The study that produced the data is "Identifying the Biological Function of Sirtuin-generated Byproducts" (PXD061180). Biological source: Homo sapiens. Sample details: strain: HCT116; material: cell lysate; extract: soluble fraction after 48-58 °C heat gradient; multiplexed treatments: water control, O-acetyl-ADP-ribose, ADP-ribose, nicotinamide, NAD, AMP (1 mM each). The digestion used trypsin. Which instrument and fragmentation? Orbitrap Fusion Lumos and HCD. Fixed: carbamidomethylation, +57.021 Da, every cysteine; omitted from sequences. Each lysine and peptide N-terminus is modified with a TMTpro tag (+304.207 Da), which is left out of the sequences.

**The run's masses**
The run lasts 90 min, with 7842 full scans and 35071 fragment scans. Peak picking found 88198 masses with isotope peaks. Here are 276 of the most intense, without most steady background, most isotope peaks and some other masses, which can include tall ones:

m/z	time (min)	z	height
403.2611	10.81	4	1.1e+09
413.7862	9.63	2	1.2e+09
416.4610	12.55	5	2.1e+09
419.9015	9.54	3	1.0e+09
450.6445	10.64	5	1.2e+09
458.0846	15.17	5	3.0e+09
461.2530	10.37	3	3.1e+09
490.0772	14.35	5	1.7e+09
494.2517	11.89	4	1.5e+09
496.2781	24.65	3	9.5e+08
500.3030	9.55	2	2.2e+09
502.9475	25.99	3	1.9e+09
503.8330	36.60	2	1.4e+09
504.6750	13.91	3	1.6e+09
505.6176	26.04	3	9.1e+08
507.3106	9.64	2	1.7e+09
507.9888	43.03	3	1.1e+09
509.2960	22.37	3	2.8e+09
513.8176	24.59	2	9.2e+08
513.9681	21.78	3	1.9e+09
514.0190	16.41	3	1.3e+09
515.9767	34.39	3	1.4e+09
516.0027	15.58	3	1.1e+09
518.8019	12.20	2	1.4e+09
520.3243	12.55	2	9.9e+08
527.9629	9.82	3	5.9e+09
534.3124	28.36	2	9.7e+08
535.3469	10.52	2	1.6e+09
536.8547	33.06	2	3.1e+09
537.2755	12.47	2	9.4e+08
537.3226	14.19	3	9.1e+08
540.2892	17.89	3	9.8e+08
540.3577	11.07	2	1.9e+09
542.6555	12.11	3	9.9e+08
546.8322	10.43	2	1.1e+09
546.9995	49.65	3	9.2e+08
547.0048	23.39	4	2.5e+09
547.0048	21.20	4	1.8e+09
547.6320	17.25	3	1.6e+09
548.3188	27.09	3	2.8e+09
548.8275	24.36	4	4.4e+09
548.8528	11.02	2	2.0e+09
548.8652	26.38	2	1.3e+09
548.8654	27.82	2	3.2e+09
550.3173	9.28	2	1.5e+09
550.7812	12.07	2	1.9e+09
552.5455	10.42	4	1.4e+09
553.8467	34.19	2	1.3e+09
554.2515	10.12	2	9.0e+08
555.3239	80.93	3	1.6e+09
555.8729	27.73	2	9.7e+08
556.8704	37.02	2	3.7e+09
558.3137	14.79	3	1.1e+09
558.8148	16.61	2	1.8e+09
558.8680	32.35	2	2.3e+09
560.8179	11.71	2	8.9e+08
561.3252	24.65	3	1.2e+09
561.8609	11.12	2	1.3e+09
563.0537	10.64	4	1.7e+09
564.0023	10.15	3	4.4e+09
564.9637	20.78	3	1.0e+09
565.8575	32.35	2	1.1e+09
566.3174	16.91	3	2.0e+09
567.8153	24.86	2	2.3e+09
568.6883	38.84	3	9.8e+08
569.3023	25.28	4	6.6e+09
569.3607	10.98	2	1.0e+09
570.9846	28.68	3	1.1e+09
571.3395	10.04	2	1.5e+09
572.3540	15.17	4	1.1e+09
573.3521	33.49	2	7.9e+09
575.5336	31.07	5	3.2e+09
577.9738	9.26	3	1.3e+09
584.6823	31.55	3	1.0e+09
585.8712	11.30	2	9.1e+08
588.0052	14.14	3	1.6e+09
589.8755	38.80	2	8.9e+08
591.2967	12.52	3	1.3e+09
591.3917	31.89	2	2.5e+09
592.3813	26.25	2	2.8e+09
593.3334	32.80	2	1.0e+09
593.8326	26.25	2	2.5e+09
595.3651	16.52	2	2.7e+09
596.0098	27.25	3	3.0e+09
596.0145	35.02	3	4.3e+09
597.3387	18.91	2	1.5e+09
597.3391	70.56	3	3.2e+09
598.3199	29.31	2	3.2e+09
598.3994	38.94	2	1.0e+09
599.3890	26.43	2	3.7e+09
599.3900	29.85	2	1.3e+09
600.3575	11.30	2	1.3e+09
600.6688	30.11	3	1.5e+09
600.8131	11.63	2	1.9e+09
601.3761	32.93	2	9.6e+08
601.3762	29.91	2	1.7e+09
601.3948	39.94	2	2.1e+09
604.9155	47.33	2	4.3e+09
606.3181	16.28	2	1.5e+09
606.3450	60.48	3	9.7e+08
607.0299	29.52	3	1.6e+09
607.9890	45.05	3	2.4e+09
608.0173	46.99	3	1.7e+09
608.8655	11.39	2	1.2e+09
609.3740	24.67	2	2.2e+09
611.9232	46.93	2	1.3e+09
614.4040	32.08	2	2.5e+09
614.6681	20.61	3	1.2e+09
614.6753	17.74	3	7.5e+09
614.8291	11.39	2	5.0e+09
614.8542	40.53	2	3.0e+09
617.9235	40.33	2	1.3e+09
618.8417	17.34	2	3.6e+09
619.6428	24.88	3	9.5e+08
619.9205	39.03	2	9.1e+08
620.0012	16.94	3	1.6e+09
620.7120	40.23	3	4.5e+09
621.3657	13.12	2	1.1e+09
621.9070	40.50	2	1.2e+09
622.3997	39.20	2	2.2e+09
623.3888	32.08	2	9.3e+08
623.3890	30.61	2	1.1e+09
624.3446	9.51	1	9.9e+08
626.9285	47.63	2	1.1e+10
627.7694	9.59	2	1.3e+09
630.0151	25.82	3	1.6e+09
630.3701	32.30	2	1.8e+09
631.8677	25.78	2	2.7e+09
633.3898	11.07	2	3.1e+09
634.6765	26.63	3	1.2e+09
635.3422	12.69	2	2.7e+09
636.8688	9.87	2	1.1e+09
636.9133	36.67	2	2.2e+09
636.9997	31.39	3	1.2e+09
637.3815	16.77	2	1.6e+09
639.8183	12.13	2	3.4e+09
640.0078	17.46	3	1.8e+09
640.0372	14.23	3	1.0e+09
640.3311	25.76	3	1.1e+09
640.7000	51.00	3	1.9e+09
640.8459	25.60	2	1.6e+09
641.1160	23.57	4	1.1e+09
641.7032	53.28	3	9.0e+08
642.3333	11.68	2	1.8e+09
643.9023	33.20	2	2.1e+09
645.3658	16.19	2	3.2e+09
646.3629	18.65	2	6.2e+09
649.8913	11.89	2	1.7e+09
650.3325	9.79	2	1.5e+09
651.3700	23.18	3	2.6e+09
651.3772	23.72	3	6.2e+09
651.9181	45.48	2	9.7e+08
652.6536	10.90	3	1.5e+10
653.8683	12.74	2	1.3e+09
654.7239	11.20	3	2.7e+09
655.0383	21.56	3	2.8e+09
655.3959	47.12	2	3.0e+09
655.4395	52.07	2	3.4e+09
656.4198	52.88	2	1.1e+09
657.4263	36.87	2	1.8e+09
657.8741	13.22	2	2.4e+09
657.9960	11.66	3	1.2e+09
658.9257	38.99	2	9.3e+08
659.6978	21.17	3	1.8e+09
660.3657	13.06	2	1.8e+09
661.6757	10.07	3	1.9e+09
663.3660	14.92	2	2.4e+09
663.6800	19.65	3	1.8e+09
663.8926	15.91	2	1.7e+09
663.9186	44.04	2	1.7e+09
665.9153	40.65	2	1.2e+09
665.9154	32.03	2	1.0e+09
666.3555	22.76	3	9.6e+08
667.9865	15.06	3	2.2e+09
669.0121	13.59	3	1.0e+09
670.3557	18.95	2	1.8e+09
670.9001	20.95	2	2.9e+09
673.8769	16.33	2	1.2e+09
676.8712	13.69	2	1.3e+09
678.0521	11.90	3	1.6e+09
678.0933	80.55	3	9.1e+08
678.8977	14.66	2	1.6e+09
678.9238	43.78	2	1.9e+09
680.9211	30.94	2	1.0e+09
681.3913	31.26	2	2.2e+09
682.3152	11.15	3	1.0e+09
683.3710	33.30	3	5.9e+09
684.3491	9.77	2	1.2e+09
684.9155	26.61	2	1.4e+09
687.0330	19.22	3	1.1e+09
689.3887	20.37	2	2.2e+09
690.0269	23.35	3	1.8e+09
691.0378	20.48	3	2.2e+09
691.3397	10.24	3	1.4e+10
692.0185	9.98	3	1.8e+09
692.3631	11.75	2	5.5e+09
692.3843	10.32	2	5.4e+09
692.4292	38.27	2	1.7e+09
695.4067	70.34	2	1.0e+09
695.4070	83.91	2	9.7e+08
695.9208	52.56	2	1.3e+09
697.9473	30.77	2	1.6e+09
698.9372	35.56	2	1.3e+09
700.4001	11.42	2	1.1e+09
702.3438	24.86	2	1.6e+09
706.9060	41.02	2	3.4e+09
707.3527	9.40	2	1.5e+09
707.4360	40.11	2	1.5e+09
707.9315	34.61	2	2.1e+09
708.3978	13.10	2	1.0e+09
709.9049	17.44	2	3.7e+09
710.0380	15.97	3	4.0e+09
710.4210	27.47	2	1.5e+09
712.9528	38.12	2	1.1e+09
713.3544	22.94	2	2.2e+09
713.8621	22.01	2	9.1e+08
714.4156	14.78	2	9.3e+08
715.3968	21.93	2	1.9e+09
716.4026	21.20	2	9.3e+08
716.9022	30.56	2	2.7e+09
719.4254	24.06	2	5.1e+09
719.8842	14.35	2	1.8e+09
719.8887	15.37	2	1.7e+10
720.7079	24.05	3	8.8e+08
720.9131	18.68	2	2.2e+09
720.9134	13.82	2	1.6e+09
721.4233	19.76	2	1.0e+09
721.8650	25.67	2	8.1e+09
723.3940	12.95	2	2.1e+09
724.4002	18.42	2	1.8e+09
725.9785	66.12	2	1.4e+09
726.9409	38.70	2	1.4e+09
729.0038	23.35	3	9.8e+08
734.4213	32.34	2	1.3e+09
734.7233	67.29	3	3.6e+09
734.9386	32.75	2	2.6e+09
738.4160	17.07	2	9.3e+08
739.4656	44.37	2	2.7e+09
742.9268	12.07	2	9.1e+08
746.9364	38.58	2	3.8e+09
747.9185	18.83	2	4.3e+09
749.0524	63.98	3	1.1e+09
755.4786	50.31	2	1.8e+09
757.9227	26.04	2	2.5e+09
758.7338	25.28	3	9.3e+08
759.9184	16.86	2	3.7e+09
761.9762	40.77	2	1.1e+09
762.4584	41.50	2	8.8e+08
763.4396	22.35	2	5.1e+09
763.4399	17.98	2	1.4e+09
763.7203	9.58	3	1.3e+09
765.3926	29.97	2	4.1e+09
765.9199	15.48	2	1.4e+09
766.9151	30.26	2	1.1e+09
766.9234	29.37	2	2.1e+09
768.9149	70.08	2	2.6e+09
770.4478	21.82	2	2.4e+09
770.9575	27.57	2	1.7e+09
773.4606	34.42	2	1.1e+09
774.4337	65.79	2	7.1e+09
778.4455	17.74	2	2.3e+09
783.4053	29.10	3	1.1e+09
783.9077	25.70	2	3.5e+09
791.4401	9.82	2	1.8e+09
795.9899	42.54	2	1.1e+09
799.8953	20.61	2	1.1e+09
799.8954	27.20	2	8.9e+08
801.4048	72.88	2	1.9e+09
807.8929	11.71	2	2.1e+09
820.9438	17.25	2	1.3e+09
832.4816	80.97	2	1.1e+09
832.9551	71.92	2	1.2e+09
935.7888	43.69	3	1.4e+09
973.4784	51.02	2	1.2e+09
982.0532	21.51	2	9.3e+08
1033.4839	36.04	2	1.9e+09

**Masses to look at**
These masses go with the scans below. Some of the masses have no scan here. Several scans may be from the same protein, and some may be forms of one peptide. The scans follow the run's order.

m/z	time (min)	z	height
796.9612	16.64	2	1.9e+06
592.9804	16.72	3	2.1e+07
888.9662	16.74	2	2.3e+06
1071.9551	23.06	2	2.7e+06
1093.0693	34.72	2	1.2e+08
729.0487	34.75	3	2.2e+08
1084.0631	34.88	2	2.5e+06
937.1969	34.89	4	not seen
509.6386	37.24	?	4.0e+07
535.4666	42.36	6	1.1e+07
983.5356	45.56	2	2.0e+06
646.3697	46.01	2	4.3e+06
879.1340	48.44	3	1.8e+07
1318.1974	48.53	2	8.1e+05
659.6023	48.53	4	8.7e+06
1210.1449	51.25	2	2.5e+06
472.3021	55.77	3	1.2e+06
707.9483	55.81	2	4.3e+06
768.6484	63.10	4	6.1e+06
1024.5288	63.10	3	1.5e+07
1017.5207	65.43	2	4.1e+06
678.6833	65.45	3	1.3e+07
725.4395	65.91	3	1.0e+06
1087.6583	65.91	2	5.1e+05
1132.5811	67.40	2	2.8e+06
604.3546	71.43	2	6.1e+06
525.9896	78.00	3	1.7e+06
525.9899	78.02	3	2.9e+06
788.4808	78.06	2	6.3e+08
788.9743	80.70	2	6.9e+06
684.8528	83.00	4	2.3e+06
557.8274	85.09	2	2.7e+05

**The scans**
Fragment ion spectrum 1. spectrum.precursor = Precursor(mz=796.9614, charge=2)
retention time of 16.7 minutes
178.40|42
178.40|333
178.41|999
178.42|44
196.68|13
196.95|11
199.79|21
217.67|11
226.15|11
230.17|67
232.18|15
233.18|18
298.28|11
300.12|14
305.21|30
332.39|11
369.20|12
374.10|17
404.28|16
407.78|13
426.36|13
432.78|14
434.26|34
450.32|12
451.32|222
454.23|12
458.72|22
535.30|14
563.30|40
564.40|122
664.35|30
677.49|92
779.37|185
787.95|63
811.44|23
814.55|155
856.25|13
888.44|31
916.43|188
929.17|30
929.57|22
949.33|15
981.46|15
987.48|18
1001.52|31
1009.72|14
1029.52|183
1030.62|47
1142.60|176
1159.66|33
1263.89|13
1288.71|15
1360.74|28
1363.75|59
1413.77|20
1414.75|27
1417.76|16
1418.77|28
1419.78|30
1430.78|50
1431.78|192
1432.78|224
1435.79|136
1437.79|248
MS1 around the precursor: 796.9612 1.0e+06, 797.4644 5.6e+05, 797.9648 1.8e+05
Possible sequences:
1) EETDHLIK (99%)
Ion assignments:
451.32	y(1)
564.40	y(2)
677.49	y(3)
814.55	y(4)
407.78	y(4)^2+
929.57	y(5)
1030.62	y(6)
1159.66	y(7)
434.26	b(1)
563.30	b(2)
664.35	b(3)
779.37	b(4)
916.43	b(5)
458.72	b(5)^2+
1029.52	b(6)
1142.60	b(7)
535.30	a(2)
888.44	a(5)
1001.52	a(6)
787.95	parent-H2O^2+
305.21	whole tag

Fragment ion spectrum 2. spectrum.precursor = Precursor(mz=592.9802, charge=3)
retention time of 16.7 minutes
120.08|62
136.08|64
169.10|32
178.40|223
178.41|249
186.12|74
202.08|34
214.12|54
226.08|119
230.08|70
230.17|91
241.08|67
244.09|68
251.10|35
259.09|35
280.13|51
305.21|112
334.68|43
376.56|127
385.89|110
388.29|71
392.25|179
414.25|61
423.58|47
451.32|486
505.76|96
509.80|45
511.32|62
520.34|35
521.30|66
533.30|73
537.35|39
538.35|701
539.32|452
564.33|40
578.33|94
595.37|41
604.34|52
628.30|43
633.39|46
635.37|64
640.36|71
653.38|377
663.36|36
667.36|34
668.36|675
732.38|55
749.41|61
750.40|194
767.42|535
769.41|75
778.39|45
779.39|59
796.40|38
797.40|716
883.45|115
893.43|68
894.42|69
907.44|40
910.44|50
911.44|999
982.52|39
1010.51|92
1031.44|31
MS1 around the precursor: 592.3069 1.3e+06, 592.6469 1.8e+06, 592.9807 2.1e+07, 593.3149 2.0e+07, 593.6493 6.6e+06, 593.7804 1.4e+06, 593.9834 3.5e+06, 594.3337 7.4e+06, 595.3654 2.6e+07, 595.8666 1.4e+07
Possible sequences:
1) SFEENVNDSK (99%)
Ion assignments:
451.32	y(1)
538.35	y(2)
653.38	y(3)
767.42	y(4)
392.25	b(1)
539.32	b(2)
668.36	b(3)
797.40	b(4)
911.44	b(5)
1010.51	b(6)
520.34	y(2)-H2O
635.37	y(3)-H2O
749.41	y(4)-H2O
750.40	y(4)-NH3
521.30	b(2)-H2O
779.39	b(4)-H2O
893.43	b(5)-H2O
894.42	b(5)-NH3
511.32	a(2)
640.36	a(3)
769.41	a(4)
883.45	a(5)
982.52	a(6)
186.12	internal-NV-CO
202.08	internal-ND-CO
214.12	internal-NV
226.08	internal-EN-H2O
230.08	internal-ND
241.08	internal-EE-H2O
244.09	internal-EN
259.09	internal-EE
120.08	imm. F
305.21	whole tag

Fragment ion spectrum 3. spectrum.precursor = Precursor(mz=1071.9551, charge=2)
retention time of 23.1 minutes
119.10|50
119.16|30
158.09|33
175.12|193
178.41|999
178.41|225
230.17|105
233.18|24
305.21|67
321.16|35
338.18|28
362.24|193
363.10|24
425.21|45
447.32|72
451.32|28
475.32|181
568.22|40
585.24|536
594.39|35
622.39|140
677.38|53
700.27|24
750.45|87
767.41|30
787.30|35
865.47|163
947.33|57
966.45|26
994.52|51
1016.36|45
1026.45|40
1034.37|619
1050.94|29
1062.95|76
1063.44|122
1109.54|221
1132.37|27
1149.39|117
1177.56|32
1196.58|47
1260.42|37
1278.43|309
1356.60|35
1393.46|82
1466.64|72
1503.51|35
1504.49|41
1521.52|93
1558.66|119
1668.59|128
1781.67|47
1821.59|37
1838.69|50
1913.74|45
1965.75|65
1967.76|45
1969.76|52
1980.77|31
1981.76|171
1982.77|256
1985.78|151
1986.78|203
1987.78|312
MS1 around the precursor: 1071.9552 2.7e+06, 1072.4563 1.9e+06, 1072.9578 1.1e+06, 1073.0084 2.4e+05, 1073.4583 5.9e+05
Possible sequences:
1) GLFQDEDSCSDCSYR (99%)
Ion assignments:
175.12	y(1)
338.18	y(2)
425.21	y(3)
585.24	y(4)
700.27	y(5)
787.30	y(6)
947.33	y(7)
1034.37	y(8)
1149.39	y(9)
1278.43	y(10)
1393.46	y(11)
1521.52	y(12)
1668.59	y(13)
1781.67	y(14)
362.24	b(1)
475.32	b(2)
622.39	b(3)
750.45	b(4)
865.47	b(5)
994.52	b(6)
1109.54	b(7)
1196.58	b(8)
1356.60	b(9)
1558.66	b(11)
158.09	y(1)-NH3
321.16	y(2)-NH3
568.22	y(4)-NH3
1016.36	y(8)-H2O
1132.37	y(9)-NH3
1260.42	y(10)-H2O
1503.51	y(12)-H2O
1504.49	y(12)-NH3
447.32	a(2)
594.39	a(3)
1062.95	parent-H2O^2+
1063.44	parent-NH3^2+
363.10	internal-DSC
305.21	whole tag

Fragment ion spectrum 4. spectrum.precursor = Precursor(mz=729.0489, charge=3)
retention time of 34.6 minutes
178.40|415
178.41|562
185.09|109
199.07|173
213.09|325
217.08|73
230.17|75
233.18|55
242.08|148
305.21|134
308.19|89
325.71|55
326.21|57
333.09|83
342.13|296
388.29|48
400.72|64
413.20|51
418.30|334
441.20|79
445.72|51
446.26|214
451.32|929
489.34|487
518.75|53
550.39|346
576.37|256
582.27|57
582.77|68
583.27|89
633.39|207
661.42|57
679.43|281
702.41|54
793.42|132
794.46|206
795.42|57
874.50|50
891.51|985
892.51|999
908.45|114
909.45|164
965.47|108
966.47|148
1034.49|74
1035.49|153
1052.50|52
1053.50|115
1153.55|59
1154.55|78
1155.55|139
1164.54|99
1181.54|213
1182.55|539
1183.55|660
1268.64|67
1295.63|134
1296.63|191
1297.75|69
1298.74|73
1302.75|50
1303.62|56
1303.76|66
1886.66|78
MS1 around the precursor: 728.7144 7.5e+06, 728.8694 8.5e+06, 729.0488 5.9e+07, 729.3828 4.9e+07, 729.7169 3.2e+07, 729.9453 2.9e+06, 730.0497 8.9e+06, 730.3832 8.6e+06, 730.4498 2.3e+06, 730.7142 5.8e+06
Possible sequences:
1) LASGCDGSEIPDEVK (99%)
Ion assignments:
451.32	y(1)
550.39	y(2)
679.43	y(3)
794.46	y(4)
891.51	y(5)
446.26	y(5)^2+
418.30	b(1)
489.34	b(2)
576.37	b(3)
633.39	b(4)
793.42	b(5)
908.45	b(6)
965.47	b(7)
1052.50	b(8)
1181.54	b(9)
661.42	y(3)-H2O
1034.49	b(8)-H2O
1153.55	a(9)
185.09	internal-PD-CO
199.07	internal-SE-H2O
213.09	internal-PD
217.08	internal-SE
333.09	internal-GCD
342.13	internal-PDE
441.20	internal-PDEV
305.21	whole tag
892.51	y(5) iso1
1154.55	a(9) iso1

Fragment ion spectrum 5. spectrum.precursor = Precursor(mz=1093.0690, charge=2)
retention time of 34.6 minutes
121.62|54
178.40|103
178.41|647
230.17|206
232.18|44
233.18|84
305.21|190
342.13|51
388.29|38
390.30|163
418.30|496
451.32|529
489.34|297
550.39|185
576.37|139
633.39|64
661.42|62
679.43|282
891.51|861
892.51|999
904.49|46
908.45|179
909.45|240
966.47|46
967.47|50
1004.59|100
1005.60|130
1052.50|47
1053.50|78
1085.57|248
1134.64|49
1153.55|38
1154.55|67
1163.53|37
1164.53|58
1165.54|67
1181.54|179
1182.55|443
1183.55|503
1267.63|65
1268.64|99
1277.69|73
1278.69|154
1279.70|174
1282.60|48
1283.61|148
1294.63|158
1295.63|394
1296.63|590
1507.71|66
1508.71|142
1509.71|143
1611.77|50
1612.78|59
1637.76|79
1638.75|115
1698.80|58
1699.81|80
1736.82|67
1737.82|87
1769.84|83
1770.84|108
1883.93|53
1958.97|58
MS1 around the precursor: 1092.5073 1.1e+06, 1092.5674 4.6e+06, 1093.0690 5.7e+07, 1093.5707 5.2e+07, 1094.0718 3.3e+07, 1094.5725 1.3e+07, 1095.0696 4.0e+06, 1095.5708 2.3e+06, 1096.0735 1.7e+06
The same neutral mass as scan 4, in a different charge state and at about the same time. Shared peaks include that scan's b(4), b(6), b(8), b(9), y(1), y(2), y(3) and y(5).
Possible sequences:
1) LASGCDGSEIPDEVK (99%)
Ion assignments:
451.32	y(1)
550.39	y(2)
679.43	y(3)
891.51	y(5)
1004.59	y(6)
1277.69	y(9)
418.30	b(1)
489.34	b(2)
576.37	b(3)
633.39	b(4)
908.45	b(6)
1052.50	b(8)
1181.54	b(9)
1294.63	b(10)
661.42	y(3)-H2O
1163.53	b(9)-H2O
390.30	a(1)
1153.55	a(9)
342.13	internal-PDE
305.21	whole tag

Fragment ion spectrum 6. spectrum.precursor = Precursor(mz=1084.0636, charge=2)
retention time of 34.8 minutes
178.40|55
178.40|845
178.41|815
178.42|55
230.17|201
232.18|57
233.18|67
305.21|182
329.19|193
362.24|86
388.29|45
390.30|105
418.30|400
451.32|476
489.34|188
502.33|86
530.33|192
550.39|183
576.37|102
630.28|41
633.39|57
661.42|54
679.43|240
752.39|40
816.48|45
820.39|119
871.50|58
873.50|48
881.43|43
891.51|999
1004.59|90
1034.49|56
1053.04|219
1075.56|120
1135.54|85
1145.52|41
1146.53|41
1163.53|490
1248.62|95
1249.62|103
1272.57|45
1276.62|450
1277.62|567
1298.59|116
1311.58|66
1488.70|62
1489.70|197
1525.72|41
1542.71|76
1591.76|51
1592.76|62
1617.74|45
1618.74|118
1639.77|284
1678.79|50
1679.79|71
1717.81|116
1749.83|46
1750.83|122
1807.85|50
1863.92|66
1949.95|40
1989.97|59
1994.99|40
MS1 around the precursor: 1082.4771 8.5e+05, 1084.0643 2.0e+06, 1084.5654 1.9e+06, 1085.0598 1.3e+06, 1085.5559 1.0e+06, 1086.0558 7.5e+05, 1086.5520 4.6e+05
Relative to scan 5, this peptide measures about 18.01 Da lighter. The peaks in common include that scan's b(2), b(3), b(4), y(1), y(2), y(3), y(5) and y(6). Shifted by that mass: scan 5's b(8) to 1034.49, b(9) to 1163.53, b(10) to 1276.62.
Possible sequences:
1) LASGCD[-18.0106]GSEIPDEVK (50%)
2) LASGCDGS[-18.0106]EIPDEVK (25%)
3) LASGCDGSE[-18.0106]IPDEVK (10%)
Ion assignments (top candidate):
451.32	y(1)
550.39	y(2)
679.43	y(3)
891.51	y(5)
1004.59	y(6)
1591.76	y(12)
1678.79	y(13)
1749.83	y(14)
418.30	b(1)
489.34	b(2)
576.37	b(3)
633.39	b(4)
1034.49	b(8)
1163.53	b(9)
1276.62	b(10)
1488.70	b(12)
1617.74	b(13)
661.42	y(3)-H2O
873.50	y(5)-H2O
1145.52	b(9)-H2O
390.30	a(1)
1135.54	a(9)
1248.62	a(10)
1075.56	parent-NH3^2+
305.21	whole tag
1146.53	b(9)-H2O iso1
1249.62	a(10) iso1
1277.62	b(10) iso1
1592.76	y(12) iso1
1679.79	y(13) iso1

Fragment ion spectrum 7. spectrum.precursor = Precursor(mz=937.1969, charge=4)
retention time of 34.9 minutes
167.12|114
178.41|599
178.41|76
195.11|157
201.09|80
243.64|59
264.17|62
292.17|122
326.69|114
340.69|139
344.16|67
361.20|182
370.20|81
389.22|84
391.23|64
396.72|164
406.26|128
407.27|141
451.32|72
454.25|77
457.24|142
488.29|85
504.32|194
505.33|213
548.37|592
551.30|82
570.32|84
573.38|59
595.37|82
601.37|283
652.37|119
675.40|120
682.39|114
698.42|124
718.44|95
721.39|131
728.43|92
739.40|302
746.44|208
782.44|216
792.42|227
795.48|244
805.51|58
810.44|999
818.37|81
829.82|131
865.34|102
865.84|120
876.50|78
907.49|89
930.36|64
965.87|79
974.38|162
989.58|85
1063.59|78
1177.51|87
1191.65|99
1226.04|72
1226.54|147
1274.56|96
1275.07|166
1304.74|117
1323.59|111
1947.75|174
Possible sequences: not identified

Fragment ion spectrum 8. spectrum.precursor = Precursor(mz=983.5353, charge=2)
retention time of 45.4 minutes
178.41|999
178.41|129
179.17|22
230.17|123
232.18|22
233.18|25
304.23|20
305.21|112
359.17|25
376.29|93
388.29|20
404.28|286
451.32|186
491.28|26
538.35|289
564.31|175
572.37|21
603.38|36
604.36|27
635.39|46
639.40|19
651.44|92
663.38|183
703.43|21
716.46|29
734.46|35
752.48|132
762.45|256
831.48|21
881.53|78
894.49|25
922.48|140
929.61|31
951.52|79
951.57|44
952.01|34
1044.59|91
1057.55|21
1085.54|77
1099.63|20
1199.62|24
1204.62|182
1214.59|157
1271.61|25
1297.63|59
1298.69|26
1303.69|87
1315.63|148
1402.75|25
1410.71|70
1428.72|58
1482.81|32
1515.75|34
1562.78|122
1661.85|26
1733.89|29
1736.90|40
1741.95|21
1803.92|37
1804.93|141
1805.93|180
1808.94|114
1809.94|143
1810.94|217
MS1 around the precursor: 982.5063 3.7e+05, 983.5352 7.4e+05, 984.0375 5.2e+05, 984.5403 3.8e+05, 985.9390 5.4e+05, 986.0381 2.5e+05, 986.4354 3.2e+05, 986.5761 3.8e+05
Possible sequences:
1) VCVVCYETISK (99%)
Ion assignments:
451.32	y(1)
538.35	y(2)
651.44	y(3)
752.48	y(4)
881.53	y(5)
1044.59	y(6)
1204.62	y(7)
1303.69	y(8)
1402.75	y(9)
1562.78	y(10)
404.28	b(1)
564.31	b(2)
663.38	b(3)
762.45	b(4)
922.48	b(5)
1085.54	b(6)
1214.59	b(7)
1315.63	b(8)
1428.72	b(9)
1515.75	b(10)
1297.63	b(8)-H2O
1410.71	b(9)-H2O
376.29	a(1)
635.39	a(3)
734.46	a(4)
894.49	a(5)
1057.55	a(6)
359.17	internal-CVV
305.21	whole tag

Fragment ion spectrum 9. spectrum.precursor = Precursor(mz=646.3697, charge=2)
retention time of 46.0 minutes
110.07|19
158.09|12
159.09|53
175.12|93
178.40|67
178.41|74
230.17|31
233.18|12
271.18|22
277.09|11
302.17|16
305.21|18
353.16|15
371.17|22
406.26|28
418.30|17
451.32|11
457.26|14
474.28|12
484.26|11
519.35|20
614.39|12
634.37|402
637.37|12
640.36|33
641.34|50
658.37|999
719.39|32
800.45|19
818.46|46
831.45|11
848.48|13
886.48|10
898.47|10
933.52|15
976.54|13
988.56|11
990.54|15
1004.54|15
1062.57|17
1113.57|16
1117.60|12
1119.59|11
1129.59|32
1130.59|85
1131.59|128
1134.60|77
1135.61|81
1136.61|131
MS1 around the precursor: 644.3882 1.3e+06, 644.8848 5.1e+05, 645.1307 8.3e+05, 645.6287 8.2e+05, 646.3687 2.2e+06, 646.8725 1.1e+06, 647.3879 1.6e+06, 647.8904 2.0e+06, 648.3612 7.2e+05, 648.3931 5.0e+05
Possible sequences:
1) TLDPSWLR (99%)
Ion assignments:
175.12	y(1)
474.28	y(3)
658.37	y(5)
886.48	y(7)
406.26	b(1)
519.35	b(2)
634.37	b(3)
818.46	b(5)
1004.54	b(6)
158.09	y(1)-NH3
271.18	y(2)-NH3
457.26	y(3)-NH3
640.36	y(5)-H2O
641.34	y(5)-NH3
800.45	b(5)-H2O
976.54	a(6)
637.37	parent-H2O^2+
353.16	internal-PSW-H2O
371.17	internal-PSW
484.26	internal-PSWL
159.09	imm. W
305.21	whole tag

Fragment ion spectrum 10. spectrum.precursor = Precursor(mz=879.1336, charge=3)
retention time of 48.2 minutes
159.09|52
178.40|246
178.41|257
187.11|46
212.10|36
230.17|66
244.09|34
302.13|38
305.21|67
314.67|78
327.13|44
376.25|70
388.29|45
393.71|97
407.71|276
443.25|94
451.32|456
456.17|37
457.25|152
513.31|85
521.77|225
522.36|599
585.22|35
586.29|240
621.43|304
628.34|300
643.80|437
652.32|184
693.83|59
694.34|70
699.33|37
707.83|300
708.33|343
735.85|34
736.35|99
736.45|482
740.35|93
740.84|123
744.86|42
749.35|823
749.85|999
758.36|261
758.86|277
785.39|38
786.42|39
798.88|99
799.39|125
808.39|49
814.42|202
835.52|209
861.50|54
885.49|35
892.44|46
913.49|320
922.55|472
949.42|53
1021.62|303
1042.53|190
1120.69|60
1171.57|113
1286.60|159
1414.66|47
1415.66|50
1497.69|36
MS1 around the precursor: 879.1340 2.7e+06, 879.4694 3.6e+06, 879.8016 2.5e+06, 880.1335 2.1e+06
Possible sequences:
1) AHDWVEEDQTVVSVDVAK (99%)
Ion assignments:
451.32	y(1)
522.36	y(2)
621.43	y(3)
736.45	y(4)
835.52	y(5)
922.55	y(6)
1021.62	y(7)
1120.69	y(8)
376.25	b(1)
513.31	b(2)
628.34	b(3)
314.67	b(3)^2+
814.42	b(4)
407.71	b(4)^2+
913.49	b(5)
457.25	b(5)^2+
1042.53	b(6)
521.77	b(6)^2+
1171.57	b(7)
586.29	b(7)^2+
1286.60	b(8)
643.80	b(8)^2+
1414.66	b(9)
707.83	b(9)^2+
758.36	b(10)^2+
1497.69	b(10)-H2O
749.35	b(10)-H2O^2+
798.88	b(11)-H2O^2+
892.44	b(13)-NH3^2+
786.42	a(4)
885.49	a(5)
187.11	internal-VS
244.09	internal-DQ
302.13	internal-SVD
159.09	imm. W
305.21	whole tag
708.33	b(9)^2+ iso1
749.85	b(10)-H2O^2+ iso1
758.86	b(10)^2+ iso1
799.39	b(11)-H2O^2+ iso1
1415.66	b(9) iso1

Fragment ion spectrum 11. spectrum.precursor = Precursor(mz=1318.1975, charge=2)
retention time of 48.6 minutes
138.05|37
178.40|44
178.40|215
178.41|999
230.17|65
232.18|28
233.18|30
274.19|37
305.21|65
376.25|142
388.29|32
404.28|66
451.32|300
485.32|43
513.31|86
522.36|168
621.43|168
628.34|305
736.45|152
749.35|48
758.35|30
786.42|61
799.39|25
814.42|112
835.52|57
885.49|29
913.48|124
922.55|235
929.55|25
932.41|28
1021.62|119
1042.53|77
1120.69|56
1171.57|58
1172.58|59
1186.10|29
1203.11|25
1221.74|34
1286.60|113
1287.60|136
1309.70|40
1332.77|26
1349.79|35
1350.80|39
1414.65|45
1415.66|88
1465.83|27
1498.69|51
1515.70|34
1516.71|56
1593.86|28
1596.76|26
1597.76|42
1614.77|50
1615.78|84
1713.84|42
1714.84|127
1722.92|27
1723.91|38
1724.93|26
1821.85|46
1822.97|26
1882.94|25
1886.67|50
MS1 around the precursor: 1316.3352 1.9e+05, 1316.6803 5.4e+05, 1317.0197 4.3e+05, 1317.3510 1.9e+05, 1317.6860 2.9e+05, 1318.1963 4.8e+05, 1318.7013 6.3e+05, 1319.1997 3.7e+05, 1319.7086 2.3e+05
The same neutral mass as scan 10, at another charge and at about the same time. Recurring here: scan 10's y(1), y(2), y(3), y(4), y(5), y(6), y(7) and y(8).
Possible sequences:
1) AHDWVEEDQTVVSVDVAK (99%)
Ion assignments:
451.32	y(1)
522.36	y(2)
621.43	y(3)
736.45	y(4)
835.52	y(5)
922.55	y(6)
1021.62	y(7)
1120.69	y(8)
1221.74	y(9)
1349.79	y(10)
1593.86	y(12)
1722.92	y(13)
376.25	b(1)
513.31	b(2)
628.34	b(3)
814.42	b(4)
913.48	b(5)
1042.53	b(6)
1171.57	b(7)
1286.60	b(8)
1414.65	b(9)
1515.70	b(10)
758.35	b(10)^2+
1614.77	b(11)
1713.84	b(12)
1332.77	y(10)-NH3
749.35	b(10)-H2O^2+
1596.76	b(11)-H2O
1597.76	b(11)-NH3
485.32	a(2)
786.42	a(4)
885.49	a(5)
305.21	whole tag
1172.58	b(7) iso1
1287.60	b(8) iso1
1350.80	y(10) iso1
1516.71	b(10) iso1
1615.78	b(11) iso1
1723.91	y(13) iso1

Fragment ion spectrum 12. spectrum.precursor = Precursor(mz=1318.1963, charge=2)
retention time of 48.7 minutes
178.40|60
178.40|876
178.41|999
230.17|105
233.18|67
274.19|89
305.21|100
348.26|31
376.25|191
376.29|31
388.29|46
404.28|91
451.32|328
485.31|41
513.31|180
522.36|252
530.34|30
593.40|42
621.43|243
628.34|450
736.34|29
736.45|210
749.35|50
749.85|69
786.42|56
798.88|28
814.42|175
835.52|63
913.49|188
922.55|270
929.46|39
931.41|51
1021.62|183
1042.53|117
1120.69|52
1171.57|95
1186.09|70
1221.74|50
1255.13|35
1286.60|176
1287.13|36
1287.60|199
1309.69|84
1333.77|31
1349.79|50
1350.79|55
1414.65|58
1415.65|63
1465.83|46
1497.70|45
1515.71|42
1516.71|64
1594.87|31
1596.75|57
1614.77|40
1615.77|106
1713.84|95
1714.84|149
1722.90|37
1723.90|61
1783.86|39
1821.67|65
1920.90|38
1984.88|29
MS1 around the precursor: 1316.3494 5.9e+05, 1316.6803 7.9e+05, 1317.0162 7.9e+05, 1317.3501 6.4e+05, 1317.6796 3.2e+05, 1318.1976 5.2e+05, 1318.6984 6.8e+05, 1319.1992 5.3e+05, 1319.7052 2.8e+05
Same neutral mass as scan 10, in a different charge state. Shared peaks include that scan's y(1), y(2), y(3), y(4), y(5), y(6), y(7) and y(8).
Possible sequences:
1) AHDWVEEDQTVVSVDVAK (99%)
Ion assignments:
451.32	y(1)
522.36	y(2)
621.43	y(3)
736.45	y(4)
835.52	y(5)
922.55	y(6)
1021.62	y(7)
1120.69	y(8)
1221.74	y(9)
1349.79	y(10)
1722.90	y(13)
376.25	b(1)
513.31	b(2)
628.34	b(3)
814.42	b(4)
913.49	b(5)
1042.53	b(6)
1171.57	b(7)
1286.60	b(8)
1414.65	b(9)
1515.71	b(10)
1614.77	b(11)
1713.84	b(12)
1497.70	b(10)-H2O
749.35	b(10)-H2O^2+
1596.75	b(11)-H2O
798.88	b(11)-H2O^2+
1783.86	b(13)-NH3
348.26	a(1)
485.31	a(2)
786.42	a(4)
1309.69	parent-NH3^2+
305.21	whole tag
749.85	b(10)-H2O^2+ iso1
1287.60	b(8) iso1
1350.79	y(10) iso1
1415.65	b(9) iso1
1516.71	b(10) iso1
1714.84	b(12) iso1
1723.90	y(13) iso1

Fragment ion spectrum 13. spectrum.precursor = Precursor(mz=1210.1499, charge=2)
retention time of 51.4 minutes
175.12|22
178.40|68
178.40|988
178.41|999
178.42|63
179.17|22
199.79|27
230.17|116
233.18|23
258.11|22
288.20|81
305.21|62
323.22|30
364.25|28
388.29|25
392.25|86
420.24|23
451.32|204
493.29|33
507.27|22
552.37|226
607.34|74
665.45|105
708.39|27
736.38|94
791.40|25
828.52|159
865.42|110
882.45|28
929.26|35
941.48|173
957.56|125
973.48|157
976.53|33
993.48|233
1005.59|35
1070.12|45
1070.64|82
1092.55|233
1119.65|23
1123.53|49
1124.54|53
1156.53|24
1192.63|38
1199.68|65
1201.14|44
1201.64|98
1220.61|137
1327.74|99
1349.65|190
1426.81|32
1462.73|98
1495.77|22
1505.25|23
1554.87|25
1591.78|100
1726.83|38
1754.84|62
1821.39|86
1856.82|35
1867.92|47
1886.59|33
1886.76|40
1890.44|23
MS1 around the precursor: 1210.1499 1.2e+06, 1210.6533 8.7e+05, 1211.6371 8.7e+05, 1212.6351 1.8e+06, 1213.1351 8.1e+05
Possible sequences:
1) STNEEQVQEIEYLTK (99%)
Ion assignments:
451.32	y(1)
552.37	y(2)
665.45	y(3)
828.52	y(4)
957.56	y(5)
1070.64	y(6)
1199.68	y(7)
1327.74	y(8)
1426.81	y(9)
1554.87	y(10)
392.25	b(1)
493.29	b(2)
607.34	b(3)
736.38	b(4)
865.42	b(5)
993.48	b(6)
1092.55	b(7)
1220.61	b(8)
1349.65	b(9)
1462.73	b(10)
1591.78	b(11)
1754.84	b(12)
1867.92	b(13)
364.25	a(1)
708.39	a(4)
1201.14	parent-H2O^2+
1201.64	parent-NH3^2+
258.11	internal-EQ
305.21	whole tag

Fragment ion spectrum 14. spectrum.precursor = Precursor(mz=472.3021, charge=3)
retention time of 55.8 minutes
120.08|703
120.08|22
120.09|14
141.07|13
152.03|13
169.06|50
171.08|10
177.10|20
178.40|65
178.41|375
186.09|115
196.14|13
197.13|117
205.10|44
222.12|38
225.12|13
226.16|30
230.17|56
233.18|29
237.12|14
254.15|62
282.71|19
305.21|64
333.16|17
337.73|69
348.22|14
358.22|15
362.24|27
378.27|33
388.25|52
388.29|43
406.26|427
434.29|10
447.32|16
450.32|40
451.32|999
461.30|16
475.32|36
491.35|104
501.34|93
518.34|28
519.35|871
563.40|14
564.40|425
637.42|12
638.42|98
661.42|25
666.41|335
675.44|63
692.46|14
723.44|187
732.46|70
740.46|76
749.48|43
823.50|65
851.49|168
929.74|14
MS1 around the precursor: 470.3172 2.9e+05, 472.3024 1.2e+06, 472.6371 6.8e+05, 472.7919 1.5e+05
Possible sequences:
1) TLFGQLK (98%)
Ion assignments:
451.32	y(1)
226.16	y(1)^2+
564.40	y(2)
282.71	y(2)^2+
692.46	y(3)
749.48	y(4)
406.26	b(1)
519.35	b(2)
666.41	b(3)
723.44	b(4)
851.49	b(5)
434.29	y(1)-NH3
675.44	y(3)-NH3
732.46	y(4)-NH3
501.34	b(2)-H2O
378.27	a(1)
491.35	a(2)
638.42	a(3)
823.50	a(5)
177.10	internal-FG-CO
186.09	internal-GQ
205.10	internal-FG
333.16	internal-FGQ
120.08	imm. F
305.21	whole tag

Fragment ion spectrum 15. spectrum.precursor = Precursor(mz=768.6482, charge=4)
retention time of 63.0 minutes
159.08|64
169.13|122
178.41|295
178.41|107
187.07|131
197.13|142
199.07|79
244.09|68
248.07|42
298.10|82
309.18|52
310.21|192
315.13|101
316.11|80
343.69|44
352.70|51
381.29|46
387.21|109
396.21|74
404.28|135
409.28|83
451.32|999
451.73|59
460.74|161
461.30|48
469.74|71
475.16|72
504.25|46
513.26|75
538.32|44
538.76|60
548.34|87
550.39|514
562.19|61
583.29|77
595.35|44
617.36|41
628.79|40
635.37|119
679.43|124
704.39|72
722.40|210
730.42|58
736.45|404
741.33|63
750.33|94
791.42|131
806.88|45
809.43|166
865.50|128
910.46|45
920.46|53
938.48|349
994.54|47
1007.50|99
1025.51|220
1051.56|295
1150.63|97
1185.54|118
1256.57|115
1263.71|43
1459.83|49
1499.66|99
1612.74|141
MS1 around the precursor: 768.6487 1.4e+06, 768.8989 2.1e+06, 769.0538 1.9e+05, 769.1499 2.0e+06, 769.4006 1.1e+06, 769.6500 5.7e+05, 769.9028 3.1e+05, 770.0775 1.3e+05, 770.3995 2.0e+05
Possible sequences:
1) VGSSSSESCAQDLPVLVGEEGEVK (99%)
Ion assignments:
451.32	y(1)
550.39	y(2)
679.43	y(3)
736.45	y(4)
865.50	y(5)
994.54	y(6)
1051.56	y(7)
1150.63	y(8)
1263.71	y(9)
1459.83	y(11)
730.42	y(11)^2+
404.28	b(1)
461.30	b(2)
548.34	b(3)
635.37	b(4)
722.40	b(5)
809.43	b(6)
938.48	b(7)
1025.51	b(8)
1185.54	b(9)
1256.57	b(10)
1499.66	b(12)
1612.74	b(13)
617.36	b(4)-H2O
704.39	b(5)-H2O
791.42	b(6)-H2O
920.46	b(7)-H2O
1007.50	b(8)-H2O
159.08	internal-GE-CO
169.13	internal-PV-CO
187.07	internal-GE
197.13	internal-PV
244.09	internal-QD
248.07	internal-SC
298.10	internal-GEE-H2O
310.21	internal-LPV
315.13	internal-AQD
316.11	internal-GEE
409.28	internal-PVLV
475.16	internal-CAQD
595.35	internal-PVLVGE

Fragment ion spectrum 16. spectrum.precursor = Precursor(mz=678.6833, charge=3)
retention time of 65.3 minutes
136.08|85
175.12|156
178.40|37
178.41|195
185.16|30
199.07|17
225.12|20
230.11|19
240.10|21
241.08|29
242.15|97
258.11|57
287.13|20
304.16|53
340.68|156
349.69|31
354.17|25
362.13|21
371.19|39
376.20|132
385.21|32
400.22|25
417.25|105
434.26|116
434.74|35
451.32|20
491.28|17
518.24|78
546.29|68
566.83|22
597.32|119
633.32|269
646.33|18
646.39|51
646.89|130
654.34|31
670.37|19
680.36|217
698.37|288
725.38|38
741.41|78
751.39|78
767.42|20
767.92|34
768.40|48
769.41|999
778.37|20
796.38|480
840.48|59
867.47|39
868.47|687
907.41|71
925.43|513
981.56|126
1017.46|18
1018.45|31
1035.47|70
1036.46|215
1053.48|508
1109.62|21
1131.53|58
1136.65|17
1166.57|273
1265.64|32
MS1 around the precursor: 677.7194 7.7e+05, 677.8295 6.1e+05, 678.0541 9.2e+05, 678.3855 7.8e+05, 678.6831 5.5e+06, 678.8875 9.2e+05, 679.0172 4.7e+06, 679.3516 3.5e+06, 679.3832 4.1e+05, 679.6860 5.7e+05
Possible sequences:
1) EYTAVLQEYSELER (99%)
Ion assignments:
175.12	y(1)
304.16	y(2)
417.25	y(3)
546.29	y(4)
633.32	y(5)
796.38	y(6)
925.43	y(7)
1053.48	y(8)
1166.57	y(9)
1265.64	y(10)
434.26	b(1)
597.32	b(2)
698.37	b(3)
769.41	b(4)
868.47	b(5)
981.56	b(6)
1109.62	b(7)
287.13	y(2)-NH3
400.22	y(3)-NH3
778.37	y(6)-H2O
907.41	y(7)-H2O
1035.47	y(8)-H2O
1036.46	y(8)-NH3
518.24	y(8)-H2O^2+
680.36	b(3)-H2O
751.39	b(4)-H2O
670.37	a(3)
741.41	a(4)
840.48	a(5)
230.11	internal-QE-CO
240.10	internal-QE-H2O
242.15	internal-LQ
258.11	internal-QE
371.19	internal-LQE
136.08	imm. Y

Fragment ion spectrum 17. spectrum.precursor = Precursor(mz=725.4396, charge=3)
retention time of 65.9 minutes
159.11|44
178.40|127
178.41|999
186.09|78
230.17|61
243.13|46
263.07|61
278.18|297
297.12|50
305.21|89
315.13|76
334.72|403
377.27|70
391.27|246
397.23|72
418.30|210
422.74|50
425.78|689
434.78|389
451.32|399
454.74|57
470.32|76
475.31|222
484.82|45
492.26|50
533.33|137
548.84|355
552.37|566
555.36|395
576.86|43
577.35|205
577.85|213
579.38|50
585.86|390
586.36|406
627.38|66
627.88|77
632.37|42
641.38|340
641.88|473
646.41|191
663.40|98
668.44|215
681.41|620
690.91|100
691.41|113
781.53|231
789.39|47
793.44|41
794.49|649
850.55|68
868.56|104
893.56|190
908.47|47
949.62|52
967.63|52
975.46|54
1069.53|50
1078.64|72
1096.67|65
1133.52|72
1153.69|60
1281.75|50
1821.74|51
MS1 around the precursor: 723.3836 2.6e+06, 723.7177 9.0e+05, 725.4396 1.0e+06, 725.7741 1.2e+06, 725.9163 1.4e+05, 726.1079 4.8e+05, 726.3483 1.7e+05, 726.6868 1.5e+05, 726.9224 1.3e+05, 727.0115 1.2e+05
Possible sequences:
1) LHLLSVEGQVIETK (99%)
Ion assignments:
451.32	y(1)
552.37	y(2)
681.41	y(3)
794.49	y(4)
893.56	y(5)
1078.64	y(7)
418.30	b(1)
555.36	b(2)
278.18	b(2)^2+
668.44	b(3)
334.72	b(3)^2+
781.53	b(4)
391.27	b(4)^2+
868.56	b(5)
434.78	b(5)^2+
967.63	b(6)
1096.67	b(7)
548.84	b(7)^2+
1153.69	b(8)
577.35	b(8)^2+
1281.75	b(9)
641.38	b(9)^2+
690.91	b(10)^2+
663.40	y(3)-H2O
850.55	b(5)-H2O
425.78	b(5)-H2O^2+
949.62	b(6)-H2O
475.31	b(6)-H2O^2+
632.37	b(9)-H2O^2+
186.09	internal-GQ
243.13	internal-IE
297.12	internal-EGQ-H2O
315.13	internal-EGQ
305.21	whole tag
577.85	b(8)^2+ iso1
641.88	b(9)^2+ iso1
691.41	b(10)^2+ iso1

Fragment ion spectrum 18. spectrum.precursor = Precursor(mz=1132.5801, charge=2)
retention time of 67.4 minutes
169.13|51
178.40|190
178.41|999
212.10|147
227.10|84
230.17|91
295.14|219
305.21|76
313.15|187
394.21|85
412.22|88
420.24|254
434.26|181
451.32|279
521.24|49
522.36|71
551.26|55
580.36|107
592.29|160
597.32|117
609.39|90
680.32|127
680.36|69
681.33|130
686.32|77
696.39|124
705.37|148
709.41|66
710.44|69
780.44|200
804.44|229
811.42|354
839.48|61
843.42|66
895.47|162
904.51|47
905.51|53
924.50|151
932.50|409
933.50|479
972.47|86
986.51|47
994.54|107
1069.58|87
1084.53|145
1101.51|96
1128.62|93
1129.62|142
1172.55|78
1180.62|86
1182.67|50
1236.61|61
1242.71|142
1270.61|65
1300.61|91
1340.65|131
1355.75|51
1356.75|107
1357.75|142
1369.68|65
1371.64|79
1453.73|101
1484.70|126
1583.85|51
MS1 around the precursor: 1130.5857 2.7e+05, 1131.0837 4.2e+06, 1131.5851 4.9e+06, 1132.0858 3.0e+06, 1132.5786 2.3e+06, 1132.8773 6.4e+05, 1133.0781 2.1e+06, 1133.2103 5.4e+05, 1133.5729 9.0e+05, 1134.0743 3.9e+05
Possible sequences:
1) EYVDICWVDAEEK (90%)
Ion assignments:
451.32	y(1)
580.36	y(2)
709.41	y(3)
780.44	y(4)
895.47	y(5)
994.54	y(6)
1180.62	y(7)
1340.65	y(8)
1453.73	y(9)
434.26	b(1)
597.32	b(2)
696.39	b(3)
811.42	b(4)
924.50	b(5)
1084.53	b(6)
1270.61	b(7)
1369.68	b(8)
1484.70	b(9)
305.21	whole tag
Likely co-fragmented peptide: M[+15.9949]VEYEEAQAYADDNSLLFM[+15.9949]ETSAK, charge 3, m/z 1132.54; its peaks: y(2) 522.36, y(3) 609.39, b(3) 680.36, y(4) 710.44, y(5) 839.48, b(4) 843.42, b(5) 972.47, y(6) 986.51, b(6) 1101.51, b(7) 1172.55, b(8) 1300.61, b(9) 1371.64

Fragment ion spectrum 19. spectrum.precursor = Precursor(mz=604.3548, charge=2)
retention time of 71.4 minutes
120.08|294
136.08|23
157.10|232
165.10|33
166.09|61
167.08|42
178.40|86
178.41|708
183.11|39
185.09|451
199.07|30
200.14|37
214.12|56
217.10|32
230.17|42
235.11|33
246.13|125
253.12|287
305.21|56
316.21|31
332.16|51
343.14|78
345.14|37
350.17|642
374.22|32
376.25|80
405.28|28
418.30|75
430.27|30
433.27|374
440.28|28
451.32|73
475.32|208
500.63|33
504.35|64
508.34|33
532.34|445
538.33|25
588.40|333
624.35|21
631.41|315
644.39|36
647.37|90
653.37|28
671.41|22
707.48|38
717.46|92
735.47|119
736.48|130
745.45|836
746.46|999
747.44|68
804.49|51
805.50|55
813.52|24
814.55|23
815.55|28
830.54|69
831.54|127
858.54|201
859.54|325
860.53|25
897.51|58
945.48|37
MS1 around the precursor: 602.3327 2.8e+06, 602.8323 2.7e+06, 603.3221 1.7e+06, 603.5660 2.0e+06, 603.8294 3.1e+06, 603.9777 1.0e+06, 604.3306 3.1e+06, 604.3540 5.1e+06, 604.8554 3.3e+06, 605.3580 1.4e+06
Possible sequences:
1) QVVNIPSF (99%)
Ion assignments:
166.09	y(1)
253.12	y(2)
350.17	y(3)
433.27	b(1)
532.34	b(2)
631.41	b(3)
745.45	b(4)
858.54	b(5)
235.11	y(2)-H2O
332.16	y(3)-H2O
405.28	a(1)
504.35	a(2)
717.46	a(4)
830.54	a(5)
120.08	imm. F
305.21	whole tag

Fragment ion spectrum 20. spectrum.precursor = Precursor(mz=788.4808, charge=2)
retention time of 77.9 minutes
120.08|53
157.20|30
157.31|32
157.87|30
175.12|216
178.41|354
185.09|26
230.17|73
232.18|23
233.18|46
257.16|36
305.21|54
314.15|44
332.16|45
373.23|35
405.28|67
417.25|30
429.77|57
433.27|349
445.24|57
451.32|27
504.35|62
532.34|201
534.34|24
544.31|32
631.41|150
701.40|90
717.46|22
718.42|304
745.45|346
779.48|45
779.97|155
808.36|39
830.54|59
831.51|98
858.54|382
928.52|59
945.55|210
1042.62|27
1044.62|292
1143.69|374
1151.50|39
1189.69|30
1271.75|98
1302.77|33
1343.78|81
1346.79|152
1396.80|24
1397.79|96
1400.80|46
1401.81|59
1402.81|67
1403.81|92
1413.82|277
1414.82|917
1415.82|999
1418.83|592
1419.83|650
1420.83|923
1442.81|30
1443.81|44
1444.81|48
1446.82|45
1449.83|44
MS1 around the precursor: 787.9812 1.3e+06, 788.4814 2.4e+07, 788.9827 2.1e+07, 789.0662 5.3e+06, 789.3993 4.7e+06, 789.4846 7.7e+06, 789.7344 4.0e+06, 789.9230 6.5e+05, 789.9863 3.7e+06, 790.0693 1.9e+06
Compared with scan 19, this peptide measures about 368.25 Da heavier. Shared peaks include scan 19's b(1), b(2), b(3), b(4) and b(5). Shifted by that mass: scan 19's y(1) to 534.34 (y(4) here), y(3) to 718.42 (y(6) here).
Possible sequences:
1) QVVNIPSFIVR (99%)
Ion assignments:
175.12	y(1)
534.34	y(4)
718.42	y(6)
831.51	y(7)
945.55	y(8)
1044.62	y(9)
1143.69	y(10)
433.27	b(1)
532.34	b(2)
631.41	b(3)
745.45	b(4)
858.54	b(5)
1042.62	b(7)
1189.69	b(8)
1302.77	b(9)
257.16	y(2)-NH3
701.40	y(6)-NH3
928.52	y(8)-NH3
405.28	a(1)
504.35	a(2)
717.46	a(4)
830.54	a(5)
779.48	parent-H2O^2+
779.97	parent-NH3^2+
314.15	internal-PSF-H2O
332.16	internal-PSF
445.24	internal-IPSF
544.31	internal-PSFIV
120.08	imm. F
305.21	whole tag

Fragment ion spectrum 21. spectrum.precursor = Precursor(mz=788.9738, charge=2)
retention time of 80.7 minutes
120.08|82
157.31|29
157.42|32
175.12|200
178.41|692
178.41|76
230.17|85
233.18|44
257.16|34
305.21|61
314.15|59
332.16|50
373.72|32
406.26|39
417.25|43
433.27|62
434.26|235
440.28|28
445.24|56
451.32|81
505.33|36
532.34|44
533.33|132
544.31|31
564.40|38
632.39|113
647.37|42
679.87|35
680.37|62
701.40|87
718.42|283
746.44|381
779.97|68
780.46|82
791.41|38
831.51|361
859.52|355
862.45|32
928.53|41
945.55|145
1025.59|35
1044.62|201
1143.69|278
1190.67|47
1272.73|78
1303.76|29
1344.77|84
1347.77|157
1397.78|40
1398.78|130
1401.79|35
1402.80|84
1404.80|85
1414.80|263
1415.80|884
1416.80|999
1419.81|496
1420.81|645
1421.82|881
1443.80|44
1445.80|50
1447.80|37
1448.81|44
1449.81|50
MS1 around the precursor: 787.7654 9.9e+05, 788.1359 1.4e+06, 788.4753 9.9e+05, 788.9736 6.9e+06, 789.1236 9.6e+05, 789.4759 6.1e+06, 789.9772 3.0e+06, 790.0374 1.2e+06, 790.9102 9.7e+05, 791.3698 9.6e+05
Compared with scan 20, the neutral mass is about 0.99 Da heavier. The peaks in common include that scan's y(1), y(6), y(7), y(8), y(9) and y(10). Moved by the same mass: scan 20's b(1) to 434.26, b(2) to 533.33, b(3) to 632.39, b(4) to 746.44, b(5) to 859.52.
Possible sequences:
1) Q[+0.9840]VVNIPSFIVR (99%)
Ion assignments:
175.12	y(1)
718.42	y(6)
831.51	y(7)
945.55	y(8)
1044.62	y(9)
1143.69	y(10)
434.26	b(1)
533.33	b(2)
632.39	b(3)
746.44	b(4)
859.52	b(5)
1190.67	b(8)
1303.76	b(9)
257.16	y(2)-NH3
701.40	y(6)-NH3
928.53	y(8)-NH3
1025.59	b(7)-H2O
406.26	a(1)
505.33	a(2)
779.97	parent-H2O^2+
780.46	parent-NH3^2+
314.15	internal-PSF-H2O
332.16	internal-PSF
445.24	internal-IPSF
544.31	internal-PSFIV
120.08	imm. F
305.21	whole tag

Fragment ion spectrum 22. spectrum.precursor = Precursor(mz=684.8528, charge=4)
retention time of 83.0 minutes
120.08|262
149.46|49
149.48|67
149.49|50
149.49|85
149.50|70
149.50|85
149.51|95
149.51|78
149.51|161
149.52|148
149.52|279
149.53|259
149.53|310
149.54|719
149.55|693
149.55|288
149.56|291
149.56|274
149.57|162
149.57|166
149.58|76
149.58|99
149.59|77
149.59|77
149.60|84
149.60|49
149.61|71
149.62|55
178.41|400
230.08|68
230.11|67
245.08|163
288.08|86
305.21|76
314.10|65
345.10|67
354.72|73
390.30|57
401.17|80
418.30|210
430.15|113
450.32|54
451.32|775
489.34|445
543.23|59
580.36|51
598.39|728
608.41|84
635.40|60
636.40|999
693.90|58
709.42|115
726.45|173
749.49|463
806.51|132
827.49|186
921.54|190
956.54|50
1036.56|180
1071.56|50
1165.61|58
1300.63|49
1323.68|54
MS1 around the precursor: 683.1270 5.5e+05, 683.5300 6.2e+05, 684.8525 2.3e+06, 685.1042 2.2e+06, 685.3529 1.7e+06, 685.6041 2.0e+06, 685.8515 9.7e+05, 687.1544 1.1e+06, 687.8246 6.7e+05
Possible sequences:
1) IAFLGDDESALDNDETQFK (99%)
Ion assignments:
451.32	y(1)
598.39	y(2)
726.45	y(3)
827.49	y(4)
956.54	y(5)
1071.56	y(6)
1300.63	y(8)
418.30	b(1)
489.34	b(2)
636.40	b(3)
749.49	b(4)
806.51	b(5)
921.54	b(6)
1036.56	b(7)
1165.61	b(8)
1323.68	b(10)
709.42	y(3)-NH3
390.30	a(1)
608.41	a(3)
230.08	internal-DN
230.11	internal-TQ
245.08	internal-DE
288.08	internal-GDD
345.10	internal-DND
401.17	internal-LGDD
120.08	imm. F
305.21	whole tag

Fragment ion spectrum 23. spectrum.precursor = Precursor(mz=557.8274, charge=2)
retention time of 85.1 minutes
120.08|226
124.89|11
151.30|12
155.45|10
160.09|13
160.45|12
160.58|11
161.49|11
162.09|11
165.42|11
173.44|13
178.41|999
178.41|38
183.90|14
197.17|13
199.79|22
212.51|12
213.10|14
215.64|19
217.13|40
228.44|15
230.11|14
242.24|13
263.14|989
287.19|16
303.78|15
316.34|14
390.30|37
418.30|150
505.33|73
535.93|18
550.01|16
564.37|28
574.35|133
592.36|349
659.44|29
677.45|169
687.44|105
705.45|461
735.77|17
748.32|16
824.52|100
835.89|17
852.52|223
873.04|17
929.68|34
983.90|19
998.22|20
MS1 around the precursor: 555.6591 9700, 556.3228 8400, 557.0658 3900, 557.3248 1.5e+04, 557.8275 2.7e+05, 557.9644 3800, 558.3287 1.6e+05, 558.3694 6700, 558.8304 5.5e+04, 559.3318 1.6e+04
Possible sequences:
1) LSSLFPF (95%)
Ion assignments:
263.14	y(2)
418.30	b(1)
505.33	b(2)
592.36	b(3)
705.45	b(4)
852.52	b(5)
574.35	b(3)-H2O
687.44	b(4)-H2O
390.30	a(1)
564.37	a(3)
677.45	a(4)
824.52	a(5)
120.08	imm. F

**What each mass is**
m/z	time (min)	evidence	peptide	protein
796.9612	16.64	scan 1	EETDHLIK	MTMR12
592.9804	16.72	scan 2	SFEENVNDSK	ZFYVE16
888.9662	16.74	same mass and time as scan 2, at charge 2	SFEENVNDSK	ZFYVE16
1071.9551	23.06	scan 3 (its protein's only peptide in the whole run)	GLFQDEDSCSDCSYR	SHCBP1 (rests on one peptide)
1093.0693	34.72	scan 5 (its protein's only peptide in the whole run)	LASGCDGSEIPDEVK	STK39 (rests on one peptide)
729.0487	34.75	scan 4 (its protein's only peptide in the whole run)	LASGCDGSEIPDEVK	STK39 (rests on one peptide)
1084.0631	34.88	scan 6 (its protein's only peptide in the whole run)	LASGCD[-18.0106]GSEIPDEVK (site uncertain)	STK39 (rests on one peptide)
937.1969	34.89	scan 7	unassigned	-
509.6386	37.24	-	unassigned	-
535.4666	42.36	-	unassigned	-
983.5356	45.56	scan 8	VCVVCYETISK	ZFYVE16
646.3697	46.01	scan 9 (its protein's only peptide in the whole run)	TLDPSWLR	ABCB8 (rests on one peptide)
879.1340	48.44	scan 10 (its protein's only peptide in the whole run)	AHDWVEEDQTVVSVDVAK	FAM114A1 (rests on one peptide)
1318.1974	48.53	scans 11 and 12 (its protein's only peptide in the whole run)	AHDWVEEDQTVVSVDVAK	FAM114A1 (rests on one peptide)
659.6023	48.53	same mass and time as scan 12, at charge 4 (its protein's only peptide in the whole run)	AHDWVEEDQTVVSVDVAK	FAM114A1 (rests on one peptide)
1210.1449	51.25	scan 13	STNEEQVQEIEYLTK	CDR2L
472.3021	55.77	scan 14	TLFGQLK	MTMR12
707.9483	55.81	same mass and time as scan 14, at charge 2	TLFGQLK	MTMR12
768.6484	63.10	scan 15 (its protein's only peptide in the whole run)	VGSSSSESCAQDLPVLVGEEGEVK	SCAF11 (rests on one peptide)
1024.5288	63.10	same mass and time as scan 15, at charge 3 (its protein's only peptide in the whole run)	VGSSSSESCAQDLPVLVGEEGEVK	SCAF11 (rests on one peptide)
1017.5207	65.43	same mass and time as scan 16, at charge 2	EYTAVLQEYSELER	CDR2L
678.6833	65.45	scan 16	EYTAVLQEYSELER	CDR2L
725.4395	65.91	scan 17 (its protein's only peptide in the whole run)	LHLLSVEGQVIETK	CYP20A1 (rests on one peptide)
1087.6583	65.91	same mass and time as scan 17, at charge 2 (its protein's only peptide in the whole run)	LHLLSVEGQVIETK	CYP20A1 (rests on one peptide)
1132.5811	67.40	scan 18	EYVDICWVDAEEK	ZFYVE16
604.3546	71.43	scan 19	QVVNIPSF	RPS9
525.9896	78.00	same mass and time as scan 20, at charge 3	QVVNIPSFIVR	RPS9
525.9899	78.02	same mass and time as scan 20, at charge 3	QVVNIPSFIVR	RPS9
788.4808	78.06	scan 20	QVVNIPSFIVR	RPS9
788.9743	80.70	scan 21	Q[+0.9840]VVNIPSFIVR	RPS9
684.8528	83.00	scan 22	IAFLGDDESALDNDETQFK	MTMR12
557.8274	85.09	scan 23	LSSLFPF	MTMR12 (or a close relative)

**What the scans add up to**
- Scans 1, 14, 22 and 23: 4 peptides of Myotubularin-related protein 12 (MTMR12, Q9C0I1). These scans cover residues 82-100, 127-133, 581-588 and 702-708 of its 747 residues. 1 of the peptides could also come from a close relative.
- Scans 2, 8 and 18: 3 peptides of Zinc finger FYVE domain-containing protein 16 (ZFYVE16, Q7Z3T8). These scans cover residues 549-558, 796-806 and 1380-1392 of its 1539 residues.
- Scans 13 and 16: 2 peptides of Cerebellar degeneration-related protein 2-like (CDR2L, Q86X02). These scans cover residues 54-68 and 219-232 of its 465 residues.
- Scans 19, 20 and 21: 2 peptides of Small ribosomal subunit protein uS4 (RPS9, P46781). These scans cover residues 140-150 of its 194 residues.